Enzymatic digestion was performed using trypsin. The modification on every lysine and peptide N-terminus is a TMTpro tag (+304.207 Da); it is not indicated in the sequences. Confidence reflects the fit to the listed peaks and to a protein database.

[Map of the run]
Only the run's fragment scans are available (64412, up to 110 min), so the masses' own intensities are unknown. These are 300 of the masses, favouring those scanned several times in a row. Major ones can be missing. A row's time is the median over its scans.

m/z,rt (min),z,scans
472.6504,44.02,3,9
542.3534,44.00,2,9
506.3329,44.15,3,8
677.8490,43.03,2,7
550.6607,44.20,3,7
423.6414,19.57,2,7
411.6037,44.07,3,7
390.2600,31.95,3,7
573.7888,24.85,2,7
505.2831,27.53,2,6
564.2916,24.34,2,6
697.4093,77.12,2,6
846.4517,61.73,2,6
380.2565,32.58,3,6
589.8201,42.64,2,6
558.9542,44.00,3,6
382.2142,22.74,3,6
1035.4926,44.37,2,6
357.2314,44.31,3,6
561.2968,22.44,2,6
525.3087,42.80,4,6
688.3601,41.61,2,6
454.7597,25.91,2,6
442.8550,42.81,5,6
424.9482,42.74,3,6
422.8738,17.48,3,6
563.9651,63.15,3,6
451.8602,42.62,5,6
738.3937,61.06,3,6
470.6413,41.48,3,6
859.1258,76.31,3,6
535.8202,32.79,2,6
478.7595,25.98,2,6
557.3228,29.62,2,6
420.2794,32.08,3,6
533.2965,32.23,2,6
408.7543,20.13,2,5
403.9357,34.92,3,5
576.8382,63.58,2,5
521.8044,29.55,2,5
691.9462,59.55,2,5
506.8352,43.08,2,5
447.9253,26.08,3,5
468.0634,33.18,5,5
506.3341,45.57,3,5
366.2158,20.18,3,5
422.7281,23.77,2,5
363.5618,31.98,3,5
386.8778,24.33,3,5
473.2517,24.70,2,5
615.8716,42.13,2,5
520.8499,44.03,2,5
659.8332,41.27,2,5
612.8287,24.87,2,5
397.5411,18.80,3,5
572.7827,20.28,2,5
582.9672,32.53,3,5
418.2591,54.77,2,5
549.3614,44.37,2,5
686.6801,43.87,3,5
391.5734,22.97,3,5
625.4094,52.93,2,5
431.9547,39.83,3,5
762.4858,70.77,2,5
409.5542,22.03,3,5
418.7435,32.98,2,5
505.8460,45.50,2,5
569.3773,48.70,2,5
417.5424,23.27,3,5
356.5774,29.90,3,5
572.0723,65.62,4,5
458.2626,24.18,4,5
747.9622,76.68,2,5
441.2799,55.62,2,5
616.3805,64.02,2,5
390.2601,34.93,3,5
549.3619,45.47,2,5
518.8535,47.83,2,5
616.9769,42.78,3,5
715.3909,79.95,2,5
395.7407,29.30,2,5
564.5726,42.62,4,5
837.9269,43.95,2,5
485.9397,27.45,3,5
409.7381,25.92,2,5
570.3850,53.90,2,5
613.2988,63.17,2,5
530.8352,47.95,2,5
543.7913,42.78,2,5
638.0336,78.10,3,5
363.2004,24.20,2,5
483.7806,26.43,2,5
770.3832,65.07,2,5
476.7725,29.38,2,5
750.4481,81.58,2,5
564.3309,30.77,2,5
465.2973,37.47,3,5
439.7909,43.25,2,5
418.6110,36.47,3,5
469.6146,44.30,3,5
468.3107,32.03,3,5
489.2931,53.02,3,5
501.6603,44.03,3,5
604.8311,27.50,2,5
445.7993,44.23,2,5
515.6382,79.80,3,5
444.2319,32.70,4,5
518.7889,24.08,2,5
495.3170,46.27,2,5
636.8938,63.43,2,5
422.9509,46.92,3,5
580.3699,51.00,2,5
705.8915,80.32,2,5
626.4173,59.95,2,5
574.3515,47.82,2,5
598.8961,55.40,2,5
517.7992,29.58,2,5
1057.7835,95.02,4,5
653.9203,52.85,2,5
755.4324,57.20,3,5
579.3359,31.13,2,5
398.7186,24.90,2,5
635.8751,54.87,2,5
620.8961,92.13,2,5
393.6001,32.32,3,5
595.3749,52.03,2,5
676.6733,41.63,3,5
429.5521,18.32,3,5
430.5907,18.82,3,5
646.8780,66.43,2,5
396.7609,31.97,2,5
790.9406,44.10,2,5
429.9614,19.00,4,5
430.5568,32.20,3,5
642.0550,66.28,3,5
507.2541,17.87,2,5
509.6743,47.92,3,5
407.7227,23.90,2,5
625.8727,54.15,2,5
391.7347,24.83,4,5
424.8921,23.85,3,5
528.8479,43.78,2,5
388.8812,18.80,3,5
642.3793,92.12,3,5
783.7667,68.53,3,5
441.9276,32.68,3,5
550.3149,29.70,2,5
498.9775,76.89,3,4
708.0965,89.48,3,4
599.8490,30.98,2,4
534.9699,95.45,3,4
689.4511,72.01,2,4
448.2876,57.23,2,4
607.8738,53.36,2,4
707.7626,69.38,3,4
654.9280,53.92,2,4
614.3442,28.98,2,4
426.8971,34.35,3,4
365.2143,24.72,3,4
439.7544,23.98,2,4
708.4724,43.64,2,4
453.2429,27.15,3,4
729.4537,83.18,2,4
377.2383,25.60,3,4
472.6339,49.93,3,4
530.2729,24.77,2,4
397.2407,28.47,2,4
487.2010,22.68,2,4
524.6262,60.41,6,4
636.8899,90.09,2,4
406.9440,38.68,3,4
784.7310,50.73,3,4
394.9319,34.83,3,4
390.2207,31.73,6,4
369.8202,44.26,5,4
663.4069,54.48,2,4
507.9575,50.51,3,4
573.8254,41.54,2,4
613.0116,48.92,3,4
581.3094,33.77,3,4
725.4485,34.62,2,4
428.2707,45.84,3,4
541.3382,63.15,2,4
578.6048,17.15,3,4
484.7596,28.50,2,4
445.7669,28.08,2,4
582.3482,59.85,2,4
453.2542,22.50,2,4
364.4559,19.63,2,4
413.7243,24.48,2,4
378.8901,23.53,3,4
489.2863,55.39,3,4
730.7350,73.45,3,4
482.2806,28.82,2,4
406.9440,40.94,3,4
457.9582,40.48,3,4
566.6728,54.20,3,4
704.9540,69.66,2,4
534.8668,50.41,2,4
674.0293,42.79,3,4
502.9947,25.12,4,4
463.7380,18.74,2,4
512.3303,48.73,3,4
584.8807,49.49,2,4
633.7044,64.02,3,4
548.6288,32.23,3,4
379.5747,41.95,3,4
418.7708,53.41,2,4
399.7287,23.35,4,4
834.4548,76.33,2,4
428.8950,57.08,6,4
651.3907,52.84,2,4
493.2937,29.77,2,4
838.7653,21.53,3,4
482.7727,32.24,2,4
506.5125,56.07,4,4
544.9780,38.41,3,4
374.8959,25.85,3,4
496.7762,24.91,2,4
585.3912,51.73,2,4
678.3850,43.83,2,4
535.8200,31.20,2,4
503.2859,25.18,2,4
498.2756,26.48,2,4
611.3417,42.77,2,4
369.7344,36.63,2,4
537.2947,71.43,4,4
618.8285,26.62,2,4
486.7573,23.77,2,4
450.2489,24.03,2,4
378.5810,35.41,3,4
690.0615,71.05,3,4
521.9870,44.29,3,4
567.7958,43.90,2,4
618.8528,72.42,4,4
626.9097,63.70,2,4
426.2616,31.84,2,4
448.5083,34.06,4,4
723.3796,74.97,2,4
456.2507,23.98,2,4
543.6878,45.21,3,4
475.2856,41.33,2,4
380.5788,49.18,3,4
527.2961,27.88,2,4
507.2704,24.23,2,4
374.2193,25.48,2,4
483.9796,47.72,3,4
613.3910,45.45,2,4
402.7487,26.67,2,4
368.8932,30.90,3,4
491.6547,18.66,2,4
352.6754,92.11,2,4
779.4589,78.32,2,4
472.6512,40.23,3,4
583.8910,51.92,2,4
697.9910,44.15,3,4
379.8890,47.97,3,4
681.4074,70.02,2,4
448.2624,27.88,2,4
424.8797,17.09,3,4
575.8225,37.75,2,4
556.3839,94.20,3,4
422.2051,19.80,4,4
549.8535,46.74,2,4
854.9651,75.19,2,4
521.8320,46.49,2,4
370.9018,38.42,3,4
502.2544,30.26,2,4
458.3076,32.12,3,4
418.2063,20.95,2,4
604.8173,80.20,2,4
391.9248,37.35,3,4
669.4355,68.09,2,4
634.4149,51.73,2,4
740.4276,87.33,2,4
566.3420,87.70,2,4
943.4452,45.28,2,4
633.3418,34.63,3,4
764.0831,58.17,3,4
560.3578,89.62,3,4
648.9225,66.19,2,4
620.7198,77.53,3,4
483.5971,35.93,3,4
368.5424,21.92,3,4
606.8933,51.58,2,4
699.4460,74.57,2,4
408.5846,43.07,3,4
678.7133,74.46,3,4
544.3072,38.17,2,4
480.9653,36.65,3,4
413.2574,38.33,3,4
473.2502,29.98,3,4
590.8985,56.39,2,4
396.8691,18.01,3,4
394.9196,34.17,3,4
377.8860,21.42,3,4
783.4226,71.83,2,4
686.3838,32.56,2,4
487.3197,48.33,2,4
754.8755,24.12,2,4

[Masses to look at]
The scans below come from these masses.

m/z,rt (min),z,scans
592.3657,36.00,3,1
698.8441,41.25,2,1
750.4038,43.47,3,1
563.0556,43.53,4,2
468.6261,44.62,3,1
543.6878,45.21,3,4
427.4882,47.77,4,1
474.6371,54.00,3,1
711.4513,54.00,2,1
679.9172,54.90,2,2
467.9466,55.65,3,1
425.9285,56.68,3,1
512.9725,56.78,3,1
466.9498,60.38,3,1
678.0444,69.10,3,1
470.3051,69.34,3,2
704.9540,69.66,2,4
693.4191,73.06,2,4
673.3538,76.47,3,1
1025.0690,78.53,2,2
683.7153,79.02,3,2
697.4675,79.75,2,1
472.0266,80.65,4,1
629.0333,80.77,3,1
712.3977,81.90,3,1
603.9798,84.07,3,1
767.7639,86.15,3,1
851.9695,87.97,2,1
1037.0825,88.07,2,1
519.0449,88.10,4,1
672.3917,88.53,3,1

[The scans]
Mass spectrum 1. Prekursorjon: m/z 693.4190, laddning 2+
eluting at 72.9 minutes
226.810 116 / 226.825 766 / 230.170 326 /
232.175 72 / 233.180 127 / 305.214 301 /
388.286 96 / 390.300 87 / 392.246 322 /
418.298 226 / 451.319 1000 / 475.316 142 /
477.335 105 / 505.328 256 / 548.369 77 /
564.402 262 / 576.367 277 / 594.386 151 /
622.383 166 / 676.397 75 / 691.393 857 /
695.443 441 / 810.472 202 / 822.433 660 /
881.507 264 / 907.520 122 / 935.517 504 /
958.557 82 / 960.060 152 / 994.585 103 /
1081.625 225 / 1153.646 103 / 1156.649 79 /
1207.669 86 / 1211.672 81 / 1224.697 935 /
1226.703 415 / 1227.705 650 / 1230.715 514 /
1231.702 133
Peaks accounted for: 451.32: y1 +K | 564.40: y2 +I | 695.44: y3 +M | 810.47: y4 +D | 881.51: y5 +A | 994.59: y6 +L | 392.25: b1 +S | 505.33: b2 +L | 576.37: b3 +A | 691.39: b4 +D | 822.43: b5 +M | 935.52: b6 +I | 477.34: a2 | 548.37: a3 | 907.52: a6 | 305.21: intact tag
First choice: SLADMIK
Probability: 0.99

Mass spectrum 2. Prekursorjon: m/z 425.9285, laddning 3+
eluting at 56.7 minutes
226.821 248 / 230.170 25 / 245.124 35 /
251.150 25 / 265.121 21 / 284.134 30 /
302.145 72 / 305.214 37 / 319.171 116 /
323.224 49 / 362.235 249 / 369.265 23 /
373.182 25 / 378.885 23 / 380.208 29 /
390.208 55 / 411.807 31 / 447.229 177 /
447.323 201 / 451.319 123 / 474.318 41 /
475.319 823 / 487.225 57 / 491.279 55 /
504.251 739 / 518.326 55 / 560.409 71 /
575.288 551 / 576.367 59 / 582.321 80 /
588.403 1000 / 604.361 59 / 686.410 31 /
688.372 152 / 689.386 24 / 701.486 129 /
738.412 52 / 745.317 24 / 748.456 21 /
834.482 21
Peaks accounted for: 319.17: y3 +GSR | 390.21: y4 +A | 447.23: y5 +G | 504.25: y6 +G | 575.29: y7 +A | 688.37: y8 +L | 362.24: b1 +G | 475.32: b2 +I | 588.40: b3 +I | 701.49: b4 +L | 245.12: y2-NH3 | 302.15: y3-NH3 | 373.18: y4-NH3 | 487.23: y6-NH3 | 447.32: a2 | 560.41: a3 | 305.21: intact tag
First choice: GIILAGGAGSR
Probability: 0.99

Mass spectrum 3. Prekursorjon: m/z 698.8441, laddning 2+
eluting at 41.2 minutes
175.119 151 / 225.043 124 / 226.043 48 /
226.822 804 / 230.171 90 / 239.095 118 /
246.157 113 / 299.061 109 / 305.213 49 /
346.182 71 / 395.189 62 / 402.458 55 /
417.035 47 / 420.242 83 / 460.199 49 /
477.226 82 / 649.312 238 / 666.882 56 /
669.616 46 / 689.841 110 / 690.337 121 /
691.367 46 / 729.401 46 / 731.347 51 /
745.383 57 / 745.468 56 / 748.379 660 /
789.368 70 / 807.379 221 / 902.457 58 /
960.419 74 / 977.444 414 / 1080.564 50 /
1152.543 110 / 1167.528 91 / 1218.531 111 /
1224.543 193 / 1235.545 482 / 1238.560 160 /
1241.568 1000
Peaks accounted for: 175.12: y1 +R | 346.18: y3 +GN | 477.23: y4 +M | 748.38: y7 +ASI | 977.44: y9 +ND | 420.24: b1 +D | 649.31: b3 +ND | 807.38: b5 +AS | 460.20: y4-NH3 | 731.35: y7-NH3 | 960.42: y9-NH3 | 789.37: b5-H2O | 902.46: b6-H2O | 689.84: p-H2O²⁺ | 690.34: p-NH3²⁺ | 305.21: intact tag
First choice: DNDASIMGNR
Probability: 0.99

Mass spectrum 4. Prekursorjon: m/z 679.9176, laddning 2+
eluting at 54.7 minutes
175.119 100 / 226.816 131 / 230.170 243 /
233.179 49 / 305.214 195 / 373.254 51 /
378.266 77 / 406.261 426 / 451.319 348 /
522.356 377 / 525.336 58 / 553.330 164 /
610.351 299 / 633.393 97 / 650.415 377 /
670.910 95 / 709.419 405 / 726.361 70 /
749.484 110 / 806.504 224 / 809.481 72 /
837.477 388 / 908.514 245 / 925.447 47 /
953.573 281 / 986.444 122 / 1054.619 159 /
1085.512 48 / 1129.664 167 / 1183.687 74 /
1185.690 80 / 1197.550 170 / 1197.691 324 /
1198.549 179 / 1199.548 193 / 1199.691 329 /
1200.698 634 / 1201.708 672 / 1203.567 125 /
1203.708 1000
Peaks accounted for: 451.32: y1 +K | 522.36: y2 +A | 650.42: y3 +Q | 749.48: y4 +V | 806.50: y5 +G | 953.57: y6 +F | 406.26: b1 +T | 553.33: b2 +F | 610.35: b3 +G | 709.42: b4 +V | 837.48: b5 +Q | 908.51: b6 +A | 633.39: y3-NH3 | 378.27: a1 | 525.34: a2 | 809.48: a5 | 670.91: p-H2O²⁺ | 305.21: intact tag
First choice: TFGVQAK
Probability: 0.99
Probable co-eluting peptide: EYEMEVVR (2+, m/z 679.85): 175.12: y1 | 373.25: y3 | 726.36: b3 | 925.45: y7 | 986.44: b5 | 1085.51: b6

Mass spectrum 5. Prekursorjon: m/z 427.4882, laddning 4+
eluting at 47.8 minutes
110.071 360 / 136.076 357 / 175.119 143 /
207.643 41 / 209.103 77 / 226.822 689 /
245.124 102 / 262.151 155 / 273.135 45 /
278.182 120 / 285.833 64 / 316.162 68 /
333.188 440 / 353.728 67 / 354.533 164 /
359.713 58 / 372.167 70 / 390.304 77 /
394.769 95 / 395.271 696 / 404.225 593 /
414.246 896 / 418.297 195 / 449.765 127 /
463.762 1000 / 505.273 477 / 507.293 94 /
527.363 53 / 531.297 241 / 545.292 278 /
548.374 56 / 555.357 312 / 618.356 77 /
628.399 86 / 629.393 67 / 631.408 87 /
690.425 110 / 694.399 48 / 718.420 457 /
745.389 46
Peaks accounted for: 175.12: y1 +R | 262.15: y2 +S | 333.19: y3 +A | 404.23: y4 +A | 505.27: y5 +T | 618.36: y6 +L | 418.30: b1 +L | 555.36: b2 +H | 278.18: b2²⁺ | 718.42: b3 +Y | 359.71: b3²⁺ | 285.83: b4³⁺ +H | 463.76: b5²⁺ +A | 545.29: b6²⁺ +Y | 245.12: y2-NH3 | 316.16: y3-NH3 | 390.30: a1 | 527.36: a2 | 690.43: a3 | 209.10: int(HA) | 372.17: int(YHA) | 110.07: imm H | 136.08: imm Y
First choice: LHYHAYLTAASR
Probability: 0.99

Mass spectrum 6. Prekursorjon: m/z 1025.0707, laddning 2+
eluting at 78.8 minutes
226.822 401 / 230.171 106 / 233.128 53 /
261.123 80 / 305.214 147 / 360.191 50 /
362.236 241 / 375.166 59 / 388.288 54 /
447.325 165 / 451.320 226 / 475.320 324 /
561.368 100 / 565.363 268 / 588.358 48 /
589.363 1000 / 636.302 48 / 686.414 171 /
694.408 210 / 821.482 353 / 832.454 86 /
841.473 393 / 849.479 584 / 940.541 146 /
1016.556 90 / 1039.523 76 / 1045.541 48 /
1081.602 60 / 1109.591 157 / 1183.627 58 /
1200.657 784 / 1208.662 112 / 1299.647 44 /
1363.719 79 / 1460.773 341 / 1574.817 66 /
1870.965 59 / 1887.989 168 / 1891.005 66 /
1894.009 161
Peaks accounted for: 451.32: y1 +K | 565.36: y2 +N | 694.41: y3 +E | 841.47: y4 +F | 940.54: y5 +V | 1200.66: y7 +PY | 1363.72: y8 +Y | 1460.77: y9 +P | 1574.82: y10 +N | 362.24: b1 +G | 475.32: b2 +I | 589.36: b3 +N | 686.41: b4 +P | 849.48: b5 +Y | 1109.59: b7 +PY | 1208.66: b8 +V | 1183.63: y7-NH3 | 832.45: b5-NH3 | 447.33: a2 | 561.37: a3 | 821.48: a5 | 1081.60: a7 | 1016.56: p-NH3²⁺ | 233.13: int(PY-CO) | 261.12: int(PY) | 360.19: int(PYV) | 375.17: int(NPY) | 636.30: int(PYVFE) | 305.21: intact tag
First choice: GINPYPYVFENK
Probability: 0.99

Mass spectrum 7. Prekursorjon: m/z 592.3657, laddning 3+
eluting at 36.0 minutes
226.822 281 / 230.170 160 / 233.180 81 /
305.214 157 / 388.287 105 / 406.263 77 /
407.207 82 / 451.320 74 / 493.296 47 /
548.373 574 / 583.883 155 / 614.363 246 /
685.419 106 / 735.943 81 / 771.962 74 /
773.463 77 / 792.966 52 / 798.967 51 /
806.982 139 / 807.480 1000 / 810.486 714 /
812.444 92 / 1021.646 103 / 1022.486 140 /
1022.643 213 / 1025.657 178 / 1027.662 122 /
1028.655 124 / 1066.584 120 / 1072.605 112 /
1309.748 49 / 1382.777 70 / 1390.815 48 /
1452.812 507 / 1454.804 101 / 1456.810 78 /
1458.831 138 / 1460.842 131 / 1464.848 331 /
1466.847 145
Peaks accounted for: 451.32: y1 +K | 548.37: y2 +P | 685.42: y8²⁺ | 406.26: b1 +T | 493.30: b2 +S | 614.36: b7²⁺ | 305.21: intact tag
First choice: TSGSTGKPK
Probability: 0.98

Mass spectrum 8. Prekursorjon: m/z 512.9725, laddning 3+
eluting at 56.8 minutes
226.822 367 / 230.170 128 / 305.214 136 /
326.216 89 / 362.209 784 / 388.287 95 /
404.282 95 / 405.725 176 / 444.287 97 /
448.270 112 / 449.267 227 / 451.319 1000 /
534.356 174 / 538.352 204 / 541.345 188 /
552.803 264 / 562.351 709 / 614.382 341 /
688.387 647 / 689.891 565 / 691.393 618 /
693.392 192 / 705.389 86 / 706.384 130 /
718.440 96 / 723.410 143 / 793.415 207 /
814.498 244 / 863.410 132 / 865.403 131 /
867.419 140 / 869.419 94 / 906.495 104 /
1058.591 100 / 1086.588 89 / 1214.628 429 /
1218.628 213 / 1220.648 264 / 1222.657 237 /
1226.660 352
Peaks accounted for: 451.32: y1 +K | 614.38: y2 +Y | 814.50: y4 +SL | 723.41: b3 +RFD | 362.21: b3²⁺ | 405.73: b4²⁺ +S | 1086.59: b6 +LY | 1058.59: y6-H2O | 706.38: b3-NH3 | 793.42: b4-NH3 | 906.50: b5-NH3 | 305.21: intact tag
First choice: RFDSLYK
Probability: 0.99

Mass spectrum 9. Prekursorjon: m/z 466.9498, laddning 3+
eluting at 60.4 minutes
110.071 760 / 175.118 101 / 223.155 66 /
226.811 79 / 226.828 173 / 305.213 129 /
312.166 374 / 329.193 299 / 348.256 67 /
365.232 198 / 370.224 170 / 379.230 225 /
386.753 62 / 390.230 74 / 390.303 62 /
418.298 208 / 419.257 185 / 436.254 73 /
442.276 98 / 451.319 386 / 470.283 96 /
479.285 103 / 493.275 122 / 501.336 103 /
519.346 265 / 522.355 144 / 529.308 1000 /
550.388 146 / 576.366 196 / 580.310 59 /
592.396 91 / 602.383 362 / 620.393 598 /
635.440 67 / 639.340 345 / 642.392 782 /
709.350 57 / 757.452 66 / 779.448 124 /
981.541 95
Peaks accounted for: 175.12: y1 +R | 329.19: y3 +PG | 442.28: y4 +L | 529.31: y5 +S | 642.39: y6 +L | 779.45: y7 +H | 390.23: y7²⁺ | 981.54: y9 +TT | 418.30: b1 +L | 519.35: b2 +T | 620.39: b3 +T | 757.45: b4 +H | 379.23: b4²⁺ | 479.29: b6²⁺ +LS | 312.17: y3-NH3 | 501.34: b2-H2O | 602.38: b3-H2O | 370.22: b4-H2O²⁺ | 470.28: b6-H2O²⁺ | 390.30: a1 | 592.40: a3 | 110.07: imm H | 305.21: intact tag
First choice: LTTHLSLPGR
Probability: 0.99

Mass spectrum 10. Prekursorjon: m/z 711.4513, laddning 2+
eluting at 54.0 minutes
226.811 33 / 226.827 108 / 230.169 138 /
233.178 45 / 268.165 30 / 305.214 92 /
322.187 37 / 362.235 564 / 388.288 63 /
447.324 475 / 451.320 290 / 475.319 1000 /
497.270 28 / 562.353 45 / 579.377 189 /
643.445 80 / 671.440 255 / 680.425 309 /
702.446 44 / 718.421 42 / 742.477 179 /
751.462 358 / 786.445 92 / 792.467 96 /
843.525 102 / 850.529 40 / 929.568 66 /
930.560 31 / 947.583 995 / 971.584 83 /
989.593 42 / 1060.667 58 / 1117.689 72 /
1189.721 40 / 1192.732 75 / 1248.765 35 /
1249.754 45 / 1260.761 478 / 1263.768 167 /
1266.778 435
Peaks accounted for: 451.32: y1 +K | 579.38: y2 +Q | 680.43: y3 +T | 751.46: y4 +A | 850.53: y5 +V | 947.58: y6 +P | 1060.67: y7 +I | 362.24: b1 +G | 475.32: b2 +I | 671.44: b4 +PV | 742.48: b5 +A | 843.53: b6 +T | 971.58: b7 +Q | 562.35: y2-NH3 | 929.57: y6-H2O | 930.56: y6-NH3 | 447.32: a2 | 643.45: a4 | 702.45: p-H2O²⁺ | 268.17: int(PVA) | 497.27: int(PVATQ) | 305.21: intact tag
First choice: GIPVATQK
Probability: 0.99

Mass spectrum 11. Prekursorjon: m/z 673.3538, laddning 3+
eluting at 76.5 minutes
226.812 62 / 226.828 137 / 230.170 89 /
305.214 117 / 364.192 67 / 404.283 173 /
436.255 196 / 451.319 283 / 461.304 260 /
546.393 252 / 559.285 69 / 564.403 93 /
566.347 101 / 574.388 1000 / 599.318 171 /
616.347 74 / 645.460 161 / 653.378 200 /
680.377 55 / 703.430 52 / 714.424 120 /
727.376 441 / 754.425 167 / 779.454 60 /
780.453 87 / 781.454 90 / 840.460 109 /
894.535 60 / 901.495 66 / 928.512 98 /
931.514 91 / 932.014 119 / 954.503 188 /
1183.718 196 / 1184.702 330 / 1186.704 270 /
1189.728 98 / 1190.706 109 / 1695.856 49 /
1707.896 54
Peaks accounted for: 451.32: y1 +K | 566.35: y2 +D | 653.38: y3 +S | 754.43: y4 +T | 901.50: y5 +F | 436.26: b1 +M | 599.32: b2 +Y | 727.38: b3 +Q | 840.46: b4 +I | 954.50: b5 +N | 305.21: intact tag
First choice: MYQINYFTSDK
Probability: 0.99

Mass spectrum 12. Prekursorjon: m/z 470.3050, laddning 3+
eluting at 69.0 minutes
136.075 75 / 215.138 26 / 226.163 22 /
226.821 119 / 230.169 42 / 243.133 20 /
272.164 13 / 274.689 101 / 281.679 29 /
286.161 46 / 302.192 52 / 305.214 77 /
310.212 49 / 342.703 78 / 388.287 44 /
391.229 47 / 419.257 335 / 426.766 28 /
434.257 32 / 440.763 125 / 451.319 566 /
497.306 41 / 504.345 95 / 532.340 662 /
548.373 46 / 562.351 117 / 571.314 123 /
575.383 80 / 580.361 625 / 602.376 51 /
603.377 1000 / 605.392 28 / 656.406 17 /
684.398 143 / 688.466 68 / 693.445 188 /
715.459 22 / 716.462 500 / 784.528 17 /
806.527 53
Peaks accounted for: 451.32: y1 +K | 226.16: y1²⁺ | 580.36: y2 +E | 693.45: y3 +I | 806.53: y4 +L | 419.26: b1 +N | 532.34: b2 +L | 603.38: b3 +A | 716.46: b4 +L | 562.35: y2-H2O | 281.68: y2-H2O²⁺ | 504.35: a2 | 575.38: a3 | 688.47: a4 | 215.14: int(IE-CO) | 243.13: int(IE) | 305.21: intact tag
First choice: NLALIEK
Probability: 0.98

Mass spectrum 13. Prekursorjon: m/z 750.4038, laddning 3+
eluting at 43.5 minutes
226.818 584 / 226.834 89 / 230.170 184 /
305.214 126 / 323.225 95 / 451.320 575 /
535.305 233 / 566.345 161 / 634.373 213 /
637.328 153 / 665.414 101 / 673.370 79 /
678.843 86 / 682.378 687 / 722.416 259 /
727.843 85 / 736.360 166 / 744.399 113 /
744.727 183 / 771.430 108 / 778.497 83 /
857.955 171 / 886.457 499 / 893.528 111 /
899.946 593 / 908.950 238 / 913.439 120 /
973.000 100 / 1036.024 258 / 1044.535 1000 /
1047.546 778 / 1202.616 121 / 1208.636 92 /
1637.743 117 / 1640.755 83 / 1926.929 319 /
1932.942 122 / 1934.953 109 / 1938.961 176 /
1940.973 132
Peaks accounted for: 451.32: y1 +K | 566.35: y2 +D | 665.41: y3 +V | 778.50: y4 +L | 893.53: y5 +D | 682.38: y9²⁺ | 857.96: y12²⁺ +VHD | 535.31: b2 +TE | 634.37: b3 +V | 771.43: b4 +H | 886.46: b5 +D | 678.84: b9²⁺ | 736.36: b10²⁺ +D | 899.95: b13²⁺ +LVD | 673.37: y9-H2O²⁺ | 727.84: b10-NH3²⁺ | 744.40: p-H2O³⁺ | 744.73: p-NH3³⁺ | 305.21: intact tag
First choice: TEVHDQGERDLVDK
Probability: 0.99

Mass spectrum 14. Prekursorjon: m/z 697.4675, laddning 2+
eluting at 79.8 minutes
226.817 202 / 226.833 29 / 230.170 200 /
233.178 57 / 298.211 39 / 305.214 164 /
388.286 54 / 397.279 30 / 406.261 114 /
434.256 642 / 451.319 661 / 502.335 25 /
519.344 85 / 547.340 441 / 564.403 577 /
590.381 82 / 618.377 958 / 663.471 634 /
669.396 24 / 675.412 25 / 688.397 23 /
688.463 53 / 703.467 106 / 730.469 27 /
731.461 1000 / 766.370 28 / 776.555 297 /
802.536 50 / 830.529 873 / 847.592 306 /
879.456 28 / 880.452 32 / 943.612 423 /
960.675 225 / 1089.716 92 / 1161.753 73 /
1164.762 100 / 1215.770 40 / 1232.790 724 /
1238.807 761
Peaks accounted for: 451.32: y1 +K | 564.40: y2 +L | 663.47: y3 +V | 776.56: y4 +I | 847.59: y5 +A | 960.68: y6 +L | 434.26: b1 +E | 547.34: b2 +L | 618.38: b3 +A | 731.46: b4 +I | 830.53: b5 +V | 943.61: b6 +L | 406.26: a1 | 519.34: a2 | 590.38: a3 | 703.47: a4 | 802.54: a5 | 688.46: p-H2O²⁺ | 298.21: int(LAI) | 397.28: int(LAIV) | 305.21: intact tag
First choice: ELAIVLK
Probability: 0.95

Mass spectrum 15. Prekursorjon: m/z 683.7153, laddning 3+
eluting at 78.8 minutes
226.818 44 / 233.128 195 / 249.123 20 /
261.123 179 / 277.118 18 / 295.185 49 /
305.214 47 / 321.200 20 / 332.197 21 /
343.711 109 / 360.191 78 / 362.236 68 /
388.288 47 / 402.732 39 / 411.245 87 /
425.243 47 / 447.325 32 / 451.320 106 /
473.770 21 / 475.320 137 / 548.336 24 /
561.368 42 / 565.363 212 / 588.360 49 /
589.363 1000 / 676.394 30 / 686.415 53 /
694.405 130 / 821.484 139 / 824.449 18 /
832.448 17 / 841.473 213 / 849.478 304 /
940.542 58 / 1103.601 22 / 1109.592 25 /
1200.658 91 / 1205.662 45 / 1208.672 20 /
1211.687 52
The same neutral mass as scan 6, in a different charge state and at about the same time. Shared peaks include scan 6's b7, b8, y1, y2, y3, y4, y5 and y7.
Peaks accounted for: 451.32: y1 +K | 565.36: y2 +N | 694.41: y3 +E | 841.47: y4 +F | 940.54: y5 +V | 1103.60: y6 +Y | 1200.66: y7 +P | 362.24: b1 +G | 475.32: b2 +I | 589.36: b3 +N | 686.42: b4 +P | 849.48: b5 +Y | 1109.59: b7 +PY | 1208.67: b8 +V | 548.34: y2-NH3 | 676.39: y3-H2O | 824.45: y4-NH3 | 832.45: b5-NH3 | 447.33: a2 | 561.37: a3 | 821.48: a5 | 233.13: int(PY-CO) | 249.12: int(FE-CO) | 261.12: int(PY) | 277.12: int(FE) | 360.19: int(PYV) | 305.21: intact tag
First choice: GINPYPYVFENK
Probability: 0.99

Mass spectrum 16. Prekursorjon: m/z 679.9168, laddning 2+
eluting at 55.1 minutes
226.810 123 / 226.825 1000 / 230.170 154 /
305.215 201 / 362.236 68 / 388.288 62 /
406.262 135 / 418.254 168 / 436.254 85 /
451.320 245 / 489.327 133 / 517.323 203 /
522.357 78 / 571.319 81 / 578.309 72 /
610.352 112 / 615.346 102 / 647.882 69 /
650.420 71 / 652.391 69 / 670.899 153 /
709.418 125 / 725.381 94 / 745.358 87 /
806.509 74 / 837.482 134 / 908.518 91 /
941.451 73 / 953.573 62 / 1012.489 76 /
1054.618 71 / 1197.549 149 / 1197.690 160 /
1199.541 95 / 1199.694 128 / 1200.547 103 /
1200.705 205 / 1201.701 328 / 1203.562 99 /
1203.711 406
The same precursor as scan 4 and at about the same time. Recurring here: scan 4's b4, b5, b6, y1, y2, y3, y5 and y6.
Peaks accounted for: 451.32: y1 +K | 522.36: y2 +A | 650.42: y3 +Q | 806.51: y5 +GV | 953.57: y6 +F | 406.26: b1 +T | 610.35: b3 +FG | 709.42: b4 +V | 837.48: b5 +Q | 908.52: b6 +A | 305.22: intact tag
First choice: TFGVQAK
Probability: 0.99

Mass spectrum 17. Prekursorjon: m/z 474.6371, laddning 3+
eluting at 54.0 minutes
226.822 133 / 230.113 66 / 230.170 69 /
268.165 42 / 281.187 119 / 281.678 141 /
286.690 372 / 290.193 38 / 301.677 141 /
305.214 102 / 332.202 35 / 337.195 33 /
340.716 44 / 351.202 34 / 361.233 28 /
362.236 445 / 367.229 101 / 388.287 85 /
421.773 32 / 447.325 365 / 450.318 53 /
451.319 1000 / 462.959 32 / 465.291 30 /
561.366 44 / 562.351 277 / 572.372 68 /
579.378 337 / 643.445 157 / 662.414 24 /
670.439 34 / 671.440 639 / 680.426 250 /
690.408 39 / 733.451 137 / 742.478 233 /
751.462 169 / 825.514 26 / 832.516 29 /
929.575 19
Same neutral mass as scan 10, in a different charge state and at about the same time. The peaks in common include that scan's b1, b4, b5, y1, y2, y3 and y4.
Peaks accounted for: 451.32: y1 +K | 579.38: y2 +Q | 290.19: y2²⁺ | 680.43: y3 +T | 340.72: y3²⁺ | 751.46: y4 +A | 362.24: b1 +G | 572.37: b3 +IP | 671.44: b4 +V | 742.48: b5 +A | 561.37: y2-H2O | 562.35: y2-NH3 | 281.68: y2-NH3²⁺ | 662.41: y3-H2O | 332.20: y3-NH3²⁺ | 733.45: y4-H2O | 367.23: y4-H2O²⁺ | 832.52: y5-H2O | 929.58: y6-H2O | 465.29: y6-H2O²⁺ | 825.51: b6-H2O | 447.33: a2 | 643.45: a4 | 230.11: int(TQ) | 268.17: int(PVA) | 305.21: intact tag
First choice: GIPVATQK
Probability: 0.99

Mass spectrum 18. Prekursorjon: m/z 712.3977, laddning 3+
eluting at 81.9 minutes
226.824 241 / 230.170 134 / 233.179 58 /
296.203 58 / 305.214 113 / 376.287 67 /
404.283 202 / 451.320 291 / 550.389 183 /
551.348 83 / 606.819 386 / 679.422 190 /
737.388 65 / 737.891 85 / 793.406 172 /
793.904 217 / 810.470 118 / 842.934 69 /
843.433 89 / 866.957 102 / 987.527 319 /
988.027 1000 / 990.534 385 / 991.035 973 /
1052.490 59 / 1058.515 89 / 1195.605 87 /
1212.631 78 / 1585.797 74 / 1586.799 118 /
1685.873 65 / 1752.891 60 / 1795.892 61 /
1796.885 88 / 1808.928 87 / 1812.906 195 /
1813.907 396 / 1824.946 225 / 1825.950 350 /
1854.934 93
Peaks accounted for: 451.32: y1 +K | 550.39: y2 +V | 810.47: y4 +ME | 404.28: b1 +V | 551.35: b2 +F | 1212.63: b7 | 606.82: b7²⁺ | 1585.80: b10 +IME | 793.41: b10²⁺ | 842.93: b11²⁺ +V | 1195.61: b7-NH3 | 376.29: a1 | 305.21: intact tag | 793.90: b10²⁺ isotope | 843.43: b11²⁺ isotope | 1586.80: b10 isotope
First choice: VFQFRDDIMEVK
Probability: 0.99

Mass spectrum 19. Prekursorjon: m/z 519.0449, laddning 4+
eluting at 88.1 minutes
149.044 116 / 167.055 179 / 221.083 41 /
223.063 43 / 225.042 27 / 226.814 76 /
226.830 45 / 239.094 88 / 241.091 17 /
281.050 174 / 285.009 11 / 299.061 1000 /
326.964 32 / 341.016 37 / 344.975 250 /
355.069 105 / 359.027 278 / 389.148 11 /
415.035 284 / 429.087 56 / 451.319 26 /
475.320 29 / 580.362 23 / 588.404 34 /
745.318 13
Peaks accounted for: 451.32: y1 +K | 580.36: y2 +E | 475.32: b2 +VA | 588.40: b3 +I
First choice: VAIMQEALTTMEK
Probability: 0.90

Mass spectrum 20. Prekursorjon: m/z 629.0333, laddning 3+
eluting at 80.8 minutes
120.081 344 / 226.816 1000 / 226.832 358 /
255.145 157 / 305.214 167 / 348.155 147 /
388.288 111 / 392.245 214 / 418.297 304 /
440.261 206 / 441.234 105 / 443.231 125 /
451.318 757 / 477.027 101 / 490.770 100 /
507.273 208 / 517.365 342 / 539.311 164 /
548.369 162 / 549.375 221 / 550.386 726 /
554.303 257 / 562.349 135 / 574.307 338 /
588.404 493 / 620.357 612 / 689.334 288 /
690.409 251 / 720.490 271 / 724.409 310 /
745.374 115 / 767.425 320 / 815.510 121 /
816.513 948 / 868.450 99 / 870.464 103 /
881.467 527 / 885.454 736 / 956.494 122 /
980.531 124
Peaks accounted for: 574.31: y4 | 689.33: y5 +D | 885.45: y7 +PV | 443.23: y7²⁺ | 956.49: y8 +A | 418.30: b1 +L | 517.37: b2 +V | 588.40: b3 +A | 816.51: b5 +ID | 305.21: intact tag
First choice: LVAIDIAPVDYHVR
Probability: 0.99
Probable co-eluting peptide: SDLFNVNAGIVK (3+, m/z 629.04): 451.32: y1 | 507.27: b2 | 550.39: y2 | 620.36: b3 | 720.49: y4 | 767.43: b4 | 881.47: b5 | 980.53: b6

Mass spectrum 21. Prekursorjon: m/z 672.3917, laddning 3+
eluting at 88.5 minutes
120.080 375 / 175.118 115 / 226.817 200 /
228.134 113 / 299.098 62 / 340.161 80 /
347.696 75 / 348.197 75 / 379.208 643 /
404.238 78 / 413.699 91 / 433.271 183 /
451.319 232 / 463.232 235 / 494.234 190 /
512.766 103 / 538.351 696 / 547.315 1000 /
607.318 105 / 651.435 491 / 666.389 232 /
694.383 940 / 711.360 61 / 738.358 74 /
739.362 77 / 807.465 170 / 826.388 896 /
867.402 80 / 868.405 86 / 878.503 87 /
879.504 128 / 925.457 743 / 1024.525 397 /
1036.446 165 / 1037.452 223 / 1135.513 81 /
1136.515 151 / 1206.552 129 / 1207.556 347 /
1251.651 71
Peaks accounted for: 451.32: y1 +K | 538.35: y2 +S | 651.44: y3 +L | 433.27: b1 +Q | 711.36: b3 +DY | 826.39: b4 +D | 925.46: b5 +V | 1024.53: b6 +V | 1251.65: b8 +LN | 666.39: p-H2O³⁺
First choice: QDYDVVLNILSK
Probability: 0.99

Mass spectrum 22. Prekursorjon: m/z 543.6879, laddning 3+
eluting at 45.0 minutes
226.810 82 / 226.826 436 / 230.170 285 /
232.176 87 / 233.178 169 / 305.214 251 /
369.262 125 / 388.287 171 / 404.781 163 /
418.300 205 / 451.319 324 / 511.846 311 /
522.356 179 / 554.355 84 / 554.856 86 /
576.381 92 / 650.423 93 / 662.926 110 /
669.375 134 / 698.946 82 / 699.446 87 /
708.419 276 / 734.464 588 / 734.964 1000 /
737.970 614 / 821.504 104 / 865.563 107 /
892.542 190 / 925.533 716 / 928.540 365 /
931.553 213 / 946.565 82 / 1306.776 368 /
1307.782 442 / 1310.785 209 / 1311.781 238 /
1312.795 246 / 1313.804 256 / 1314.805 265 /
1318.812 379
Peaks accounted for: 451.32: y1 +K | 522.36: y2 +A | 708.42: y4 +GE | 821.50: y5 +I | 892.54: y6 +A | 369.26: b1²⁺ +K | 404.78: b2²⁺ +A | 554.36: b5²⁺ +IGE | 305.21: intact tag | 554.86: b5²⁺ isotope
First choice: KAIGEAK
Probability: 0.90

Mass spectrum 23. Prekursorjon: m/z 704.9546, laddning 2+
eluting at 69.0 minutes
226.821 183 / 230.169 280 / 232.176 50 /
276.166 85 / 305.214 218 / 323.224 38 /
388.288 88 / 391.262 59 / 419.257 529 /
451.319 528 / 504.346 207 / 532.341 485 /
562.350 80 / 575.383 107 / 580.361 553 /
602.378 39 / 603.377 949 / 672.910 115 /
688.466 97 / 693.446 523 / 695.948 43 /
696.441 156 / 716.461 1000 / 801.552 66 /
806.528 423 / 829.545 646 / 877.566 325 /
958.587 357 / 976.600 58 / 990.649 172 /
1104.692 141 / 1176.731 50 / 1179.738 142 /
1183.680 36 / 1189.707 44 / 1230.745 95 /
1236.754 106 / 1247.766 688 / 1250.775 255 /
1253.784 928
Same neutral mass as scan 12, in a different charge state and at about the same time. Shared peaks include that scan's b1, b2, b3, b4, y1, y2, y3 and y4.
Peaks accounted for: 451.32: y1 +K | 580.36: y2 +E | 693.45: y3 +I | 806.53: y4 +L | 877.57: y5 +A | 990.65: y6 +L | 419.26: b1 +N | 532.34: b2 +L | 603.38: b3 +A | 716.46: b4 +L | 829.55: b5 +I | 958.59: b6 +E | 562.35: y2-H2O | 391.26: a1 | 504.35: a2 | 575.38: a3 | 688.47: a4 | 801.55: a5 | 695.95: p-H2O²⁺ | 696.44: p-NH3²⁺ | 305.21: intact tag
First choice: NLALIEK
Probability: 0.99

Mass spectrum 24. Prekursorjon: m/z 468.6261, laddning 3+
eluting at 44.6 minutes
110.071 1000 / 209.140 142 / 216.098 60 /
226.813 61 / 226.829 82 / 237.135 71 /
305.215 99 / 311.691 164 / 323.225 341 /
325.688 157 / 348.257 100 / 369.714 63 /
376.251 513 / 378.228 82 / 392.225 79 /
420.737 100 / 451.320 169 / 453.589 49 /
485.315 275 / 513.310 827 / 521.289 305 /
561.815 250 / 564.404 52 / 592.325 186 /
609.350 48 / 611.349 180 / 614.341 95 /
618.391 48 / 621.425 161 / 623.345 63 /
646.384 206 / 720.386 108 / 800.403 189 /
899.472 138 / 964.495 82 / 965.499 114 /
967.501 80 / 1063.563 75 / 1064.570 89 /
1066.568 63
Peaks accounted for: 451.32: y1 +K | 564.40: y2 +I | 621.43: y3 +G | 646.38: b4 | 392.23: b5²⁺ +H | 420.74: b6²⁺ +G | 618.39: a4 | 110.07: imm H | 305.22: intact tag
First choice: LGGNHGIK
Probability: 0.95

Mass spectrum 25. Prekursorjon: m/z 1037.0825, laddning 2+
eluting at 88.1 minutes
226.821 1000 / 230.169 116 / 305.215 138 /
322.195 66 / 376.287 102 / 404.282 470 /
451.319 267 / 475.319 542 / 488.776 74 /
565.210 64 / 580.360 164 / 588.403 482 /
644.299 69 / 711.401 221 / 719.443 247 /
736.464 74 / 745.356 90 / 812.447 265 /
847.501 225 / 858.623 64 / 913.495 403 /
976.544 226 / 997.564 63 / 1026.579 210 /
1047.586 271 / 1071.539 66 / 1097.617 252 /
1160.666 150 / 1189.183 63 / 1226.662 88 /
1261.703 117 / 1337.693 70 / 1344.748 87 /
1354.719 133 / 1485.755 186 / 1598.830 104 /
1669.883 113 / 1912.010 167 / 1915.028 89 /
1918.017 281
The same neutral mass as scan 19, at another charge and at about the same time. The peaks in common include that scan's b2, b3, y1 and y2.
Peaks accounted for: 451.32: y1 +K | 580.36: y2 +E | 711.40: y3 +M | 812.45: y4 +T | 913.50: y5 +T | 1026.58: y6 +L | 1097.62: y7 +A | 1226.66: y8 +E | 1354.72: y9 +Q | 1485.76: y10 +M | 1598.83: y11 +I | 1669.88: y12 +A | 404.28: b1 +V | 475.32: b2 +A | 588.40: b3 +I | 719.44: b4 +M | 847.50: b5 +Q | 976.54: b6 +E | 1047.59: b7 +A | 1160.67: b8 +L | 1261.70: b9 +T | 1337.69: y9-NH3 | 1344.75: b10-H2O | 376.29: a1 | 305.22: intact tag
First choice: VAIMQEALTTMEK
Probability: 0.99

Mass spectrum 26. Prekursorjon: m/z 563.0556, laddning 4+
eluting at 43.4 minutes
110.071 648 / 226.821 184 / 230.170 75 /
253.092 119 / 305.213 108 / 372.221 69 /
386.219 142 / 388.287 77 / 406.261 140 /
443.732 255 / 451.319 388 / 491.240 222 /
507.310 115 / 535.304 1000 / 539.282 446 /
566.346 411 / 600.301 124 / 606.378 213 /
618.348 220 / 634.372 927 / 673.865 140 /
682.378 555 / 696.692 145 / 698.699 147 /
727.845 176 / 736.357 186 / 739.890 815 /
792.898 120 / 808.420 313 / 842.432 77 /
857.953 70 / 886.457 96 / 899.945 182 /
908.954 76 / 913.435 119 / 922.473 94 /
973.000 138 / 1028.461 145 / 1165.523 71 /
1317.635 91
The same neutral mass as scan 13, at another charge and at about the same time. Shared peaks include that scan's b3, b5, b10²⁺, b13²⁺, y1, y2, y9²⁺ and y12²⁺.
Peaks accounted for: 451.32: y1 +K | 566.35: y2 +D | 618.35: y8²⁺ | 682.38: y9²⁺ +Q | 739.89: y10²⁺ +D | 808.42: y11²⁺ +H | 539.28: y11³⁺ | 857.95: y12²⁺ +V | 922.47: y13²⁺ +E | 406.26: b1 +T | 535.30: b2 +E | 634.37: b3 +V | 386.22: b4²⁺ +H | 886.46: b5 +D | 443.73: b5²⁺ | 736.36: b10²⁺ | 491.24: b10³⁺ | 792.90: b11²⁺ +L | 842.43: b12²⁺ +V | 899.95: b13²⁺ +D | 600.30: b13³⁺ | 673.87: y9-NH3²⁺ | 727.85: b10-NH3²⁺ | 507.31: a2 | 606.38: a3 | 253.09: int(HD) | 110.07: imm H | 305.21: intact tag
First choice: TEVHDQGERDLVDK
Probability: 0.99

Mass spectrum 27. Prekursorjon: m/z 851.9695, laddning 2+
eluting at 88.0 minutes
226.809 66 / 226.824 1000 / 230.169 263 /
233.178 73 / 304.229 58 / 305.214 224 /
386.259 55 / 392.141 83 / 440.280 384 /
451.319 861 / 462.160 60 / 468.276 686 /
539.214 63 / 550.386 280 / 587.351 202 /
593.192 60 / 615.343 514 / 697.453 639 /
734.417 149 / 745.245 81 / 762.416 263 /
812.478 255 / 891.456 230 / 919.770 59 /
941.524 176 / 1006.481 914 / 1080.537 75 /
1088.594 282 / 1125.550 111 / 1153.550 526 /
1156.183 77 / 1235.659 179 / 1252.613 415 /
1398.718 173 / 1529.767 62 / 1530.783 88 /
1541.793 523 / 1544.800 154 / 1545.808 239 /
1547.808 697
Peaks accounted for: 451.32: y1 +K | 550.39: y2 +V | 697.45: y3 +F | 812.48: y4 +D | 941.52: y5 +E | 1088.59: y6 +F | 1235.66: y7 +F | 468.28: b1 +Y | 615.34: b2 +F | 762.42: b3 +F | 891.46: b4 +E | 1006.48: b5 +D | 1153.55: b6 +F | 1252.61: b7 +V | 440.28: a1 | 587.35: a2 | 734.42: a3 | 1125.55: a6 | 392.14: int(FED) | 539.21: int(FFED) | 305.21: intact tag
First choice: YFFEDFVK
Probability: 0.99

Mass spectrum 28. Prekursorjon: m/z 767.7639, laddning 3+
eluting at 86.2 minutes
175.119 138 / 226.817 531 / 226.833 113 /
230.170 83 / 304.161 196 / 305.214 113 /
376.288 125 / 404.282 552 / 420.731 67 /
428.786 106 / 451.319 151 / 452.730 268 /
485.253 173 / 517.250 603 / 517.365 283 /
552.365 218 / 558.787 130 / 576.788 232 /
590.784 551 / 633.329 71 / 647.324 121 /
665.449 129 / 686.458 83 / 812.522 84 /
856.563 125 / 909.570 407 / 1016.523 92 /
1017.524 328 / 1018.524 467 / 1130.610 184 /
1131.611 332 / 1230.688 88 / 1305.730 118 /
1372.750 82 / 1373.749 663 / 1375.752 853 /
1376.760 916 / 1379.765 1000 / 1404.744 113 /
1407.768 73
Peaks accounted for: 451.32: y1 +K | 552.37: y2 +T | 665.45: y3 +L | 812.52: y4 +F | 909.57: y5 +P | 452.73: b5²⁺ | 517.25: b6²⁺ +E | 590.78: b7²⁺ +F | 647.32: b8²⁺ +L | 305.21: intact tag
First choice: M(ox)VTHDEFLVPFLTK
Probability: 0.99

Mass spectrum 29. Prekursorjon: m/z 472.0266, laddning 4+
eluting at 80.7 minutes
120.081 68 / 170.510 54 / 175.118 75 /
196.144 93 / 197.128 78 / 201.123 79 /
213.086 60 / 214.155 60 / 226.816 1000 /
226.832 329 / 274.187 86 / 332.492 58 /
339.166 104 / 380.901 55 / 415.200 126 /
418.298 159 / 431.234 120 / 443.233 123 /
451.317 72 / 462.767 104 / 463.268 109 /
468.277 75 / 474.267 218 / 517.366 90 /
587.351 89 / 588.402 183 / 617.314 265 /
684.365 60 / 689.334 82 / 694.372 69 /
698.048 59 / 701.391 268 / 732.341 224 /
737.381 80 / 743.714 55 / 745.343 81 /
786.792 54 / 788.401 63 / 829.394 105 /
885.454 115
The same neutral mass as scan 20, in a different charge state and at about the same time. Shared peaks include scan 20's b1, b2, b3, y5, y7 and y7²⁺.
Peaks accounted for: 175.12: y1 +R | 274.19: y2 +V | 689.33: y5 +DYH | 788.40: y6 +V | 885.45: y7 +P | 443.23: y7²⁺ | 418.30: b1 +L | 517.37: b2 +V | 588.40: b3 +A
First choice: LVAIDIAPVDYHVR
Probability: 0.99

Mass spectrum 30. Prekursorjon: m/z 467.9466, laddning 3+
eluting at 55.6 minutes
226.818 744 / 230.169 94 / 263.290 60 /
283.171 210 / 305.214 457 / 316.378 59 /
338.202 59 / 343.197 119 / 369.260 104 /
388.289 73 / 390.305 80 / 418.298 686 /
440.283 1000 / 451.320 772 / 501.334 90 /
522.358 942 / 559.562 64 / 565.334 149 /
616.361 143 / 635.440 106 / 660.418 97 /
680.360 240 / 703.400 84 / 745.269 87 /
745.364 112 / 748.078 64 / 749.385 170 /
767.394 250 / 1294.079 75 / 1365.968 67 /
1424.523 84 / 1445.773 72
Peaks accounted for: 451.32: y1 +K | 522.36: y2 +A | 635.44: y3 +I | 418.30: b1 +L | 565.33: b2 +M(ox) | 680.36: b3 +D | 767.39: b4 +S | 501.33: b2-CH4SO | 616.36: b3-CH4SO | 749.39: b4-H2O | 390.31: a1 | 305.21: intact tag
First choice: LM(ox)DSIAK
Probability: 0.99

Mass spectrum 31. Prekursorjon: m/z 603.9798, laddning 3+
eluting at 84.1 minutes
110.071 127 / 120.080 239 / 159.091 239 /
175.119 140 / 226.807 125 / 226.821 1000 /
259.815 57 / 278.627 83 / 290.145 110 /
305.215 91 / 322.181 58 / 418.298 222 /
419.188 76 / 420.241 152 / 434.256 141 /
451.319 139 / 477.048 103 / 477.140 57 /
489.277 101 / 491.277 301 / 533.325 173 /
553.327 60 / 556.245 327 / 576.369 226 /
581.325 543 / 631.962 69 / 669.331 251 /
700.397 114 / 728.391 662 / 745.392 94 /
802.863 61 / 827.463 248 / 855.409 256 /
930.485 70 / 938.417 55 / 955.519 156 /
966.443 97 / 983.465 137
Peaks accounted for: 175.12: y1 +R | 290.15: y2 +D | 419.19: y3 +E | 556.25: y4 +H | 278.63: y4²⁺ | 669.33: y5 +L | 855.41: y6 +W | 983.47: y7 +Q | 434.26: b1 +E | 581.33: b2 +F | 728.39: b3 +F | 827.46: b4 +V | 955.52: b5 +Q | 966.44: y7-NH3 | 553.33: a2 | 700.40: a3 | 110.07: imm H | 120.08: imm F | 159.09: imm W | 305.22: intact tag
First choice: EFFVQWLHEDR
Probability: 0.99

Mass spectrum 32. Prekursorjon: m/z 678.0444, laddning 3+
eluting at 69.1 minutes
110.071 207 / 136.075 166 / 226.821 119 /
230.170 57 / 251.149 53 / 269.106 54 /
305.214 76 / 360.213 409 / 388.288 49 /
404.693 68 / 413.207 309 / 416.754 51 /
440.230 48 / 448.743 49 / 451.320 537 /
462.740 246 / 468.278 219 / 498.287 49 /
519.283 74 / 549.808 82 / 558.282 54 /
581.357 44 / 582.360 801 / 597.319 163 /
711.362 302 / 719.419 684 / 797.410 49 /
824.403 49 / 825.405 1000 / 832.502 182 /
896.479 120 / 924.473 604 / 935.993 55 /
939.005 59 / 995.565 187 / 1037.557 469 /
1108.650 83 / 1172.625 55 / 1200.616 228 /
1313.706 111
Peaks accounted for: 451.32: y1 +K | 582.36: y2 +M | 719.42: y3 +H | 360.21: y3²⁺ | 832.50: y4 +I | 416.75: y4²⁺ | 995.57: y5 +Y | 498.29: y5²⁺ | 1108.65: y6 +L | 468.28: b1 +Y | 597.32: b2 +E | 711.36: b3 +N | 825.41: b4 +N | 924.47: b5 +V | 1037.56: b6 +L | 1200.62: b7 +Y | 1313.71: b8 +I | 797.41: a4 | 896.48: a5 | 1172.63: a7 | 251.15: int(IH) | 269.11: int(HM) | 110.07: imm H | 136.08: imm Y | 305.21: intact tag
First choice: YENNVLYIHMK
Probability: 0.99

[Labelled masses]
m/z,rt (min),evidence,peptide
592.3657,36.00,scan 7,TSGSTGKPK
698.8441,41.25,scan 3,DNDASIMGNR
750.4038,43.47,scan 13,TEVHDQGERDLVDK
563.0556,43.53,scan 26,TEVHDQGERDLVDK
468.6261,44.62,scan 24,LGGNHGIK
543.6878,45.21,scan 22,KAIGEAK
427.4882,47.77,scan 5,LHYHAYLTAASR
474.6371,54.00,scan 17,GIPVATQK
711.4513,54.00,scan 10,GIPVATQK
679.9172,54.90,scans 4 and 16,TFGVQAK
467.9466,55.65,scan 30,LM(ox)DSIAK
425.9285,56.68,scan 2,GIILAGGAGSR
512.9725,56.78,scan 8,RFDSLYK
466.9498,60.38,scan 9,LTTHLSLPGR
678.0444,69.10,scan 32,YENNVLYIHMK
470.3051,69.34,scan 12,NLALIEK
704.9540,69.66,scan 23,NLALIEK
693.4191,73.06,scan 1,SLADMIK
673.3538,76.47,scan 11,MYQINYFTSDK
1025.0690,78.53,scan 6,GINPYPYVFENK
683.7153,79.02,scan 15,GINPYPYVFENK
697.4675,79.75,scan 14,ELAIVLK
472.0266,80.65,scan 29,LVAIDIAPVDYHVR
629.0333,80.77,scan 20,LVAIDIAPVDYHVR
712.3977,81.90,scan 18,VFQFRDDIMEVK
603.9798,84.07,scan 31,EFFVQWLHEDR
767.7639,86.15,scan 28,M(ox)VTHDEFLVPFLTK
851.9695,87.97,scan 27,YFFEDFVK
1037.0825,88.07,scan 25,VAIMQEALTTMEK
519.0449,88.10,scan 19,VAIMQEALTTMEK
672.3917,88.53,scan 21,QDYDVVLNILSK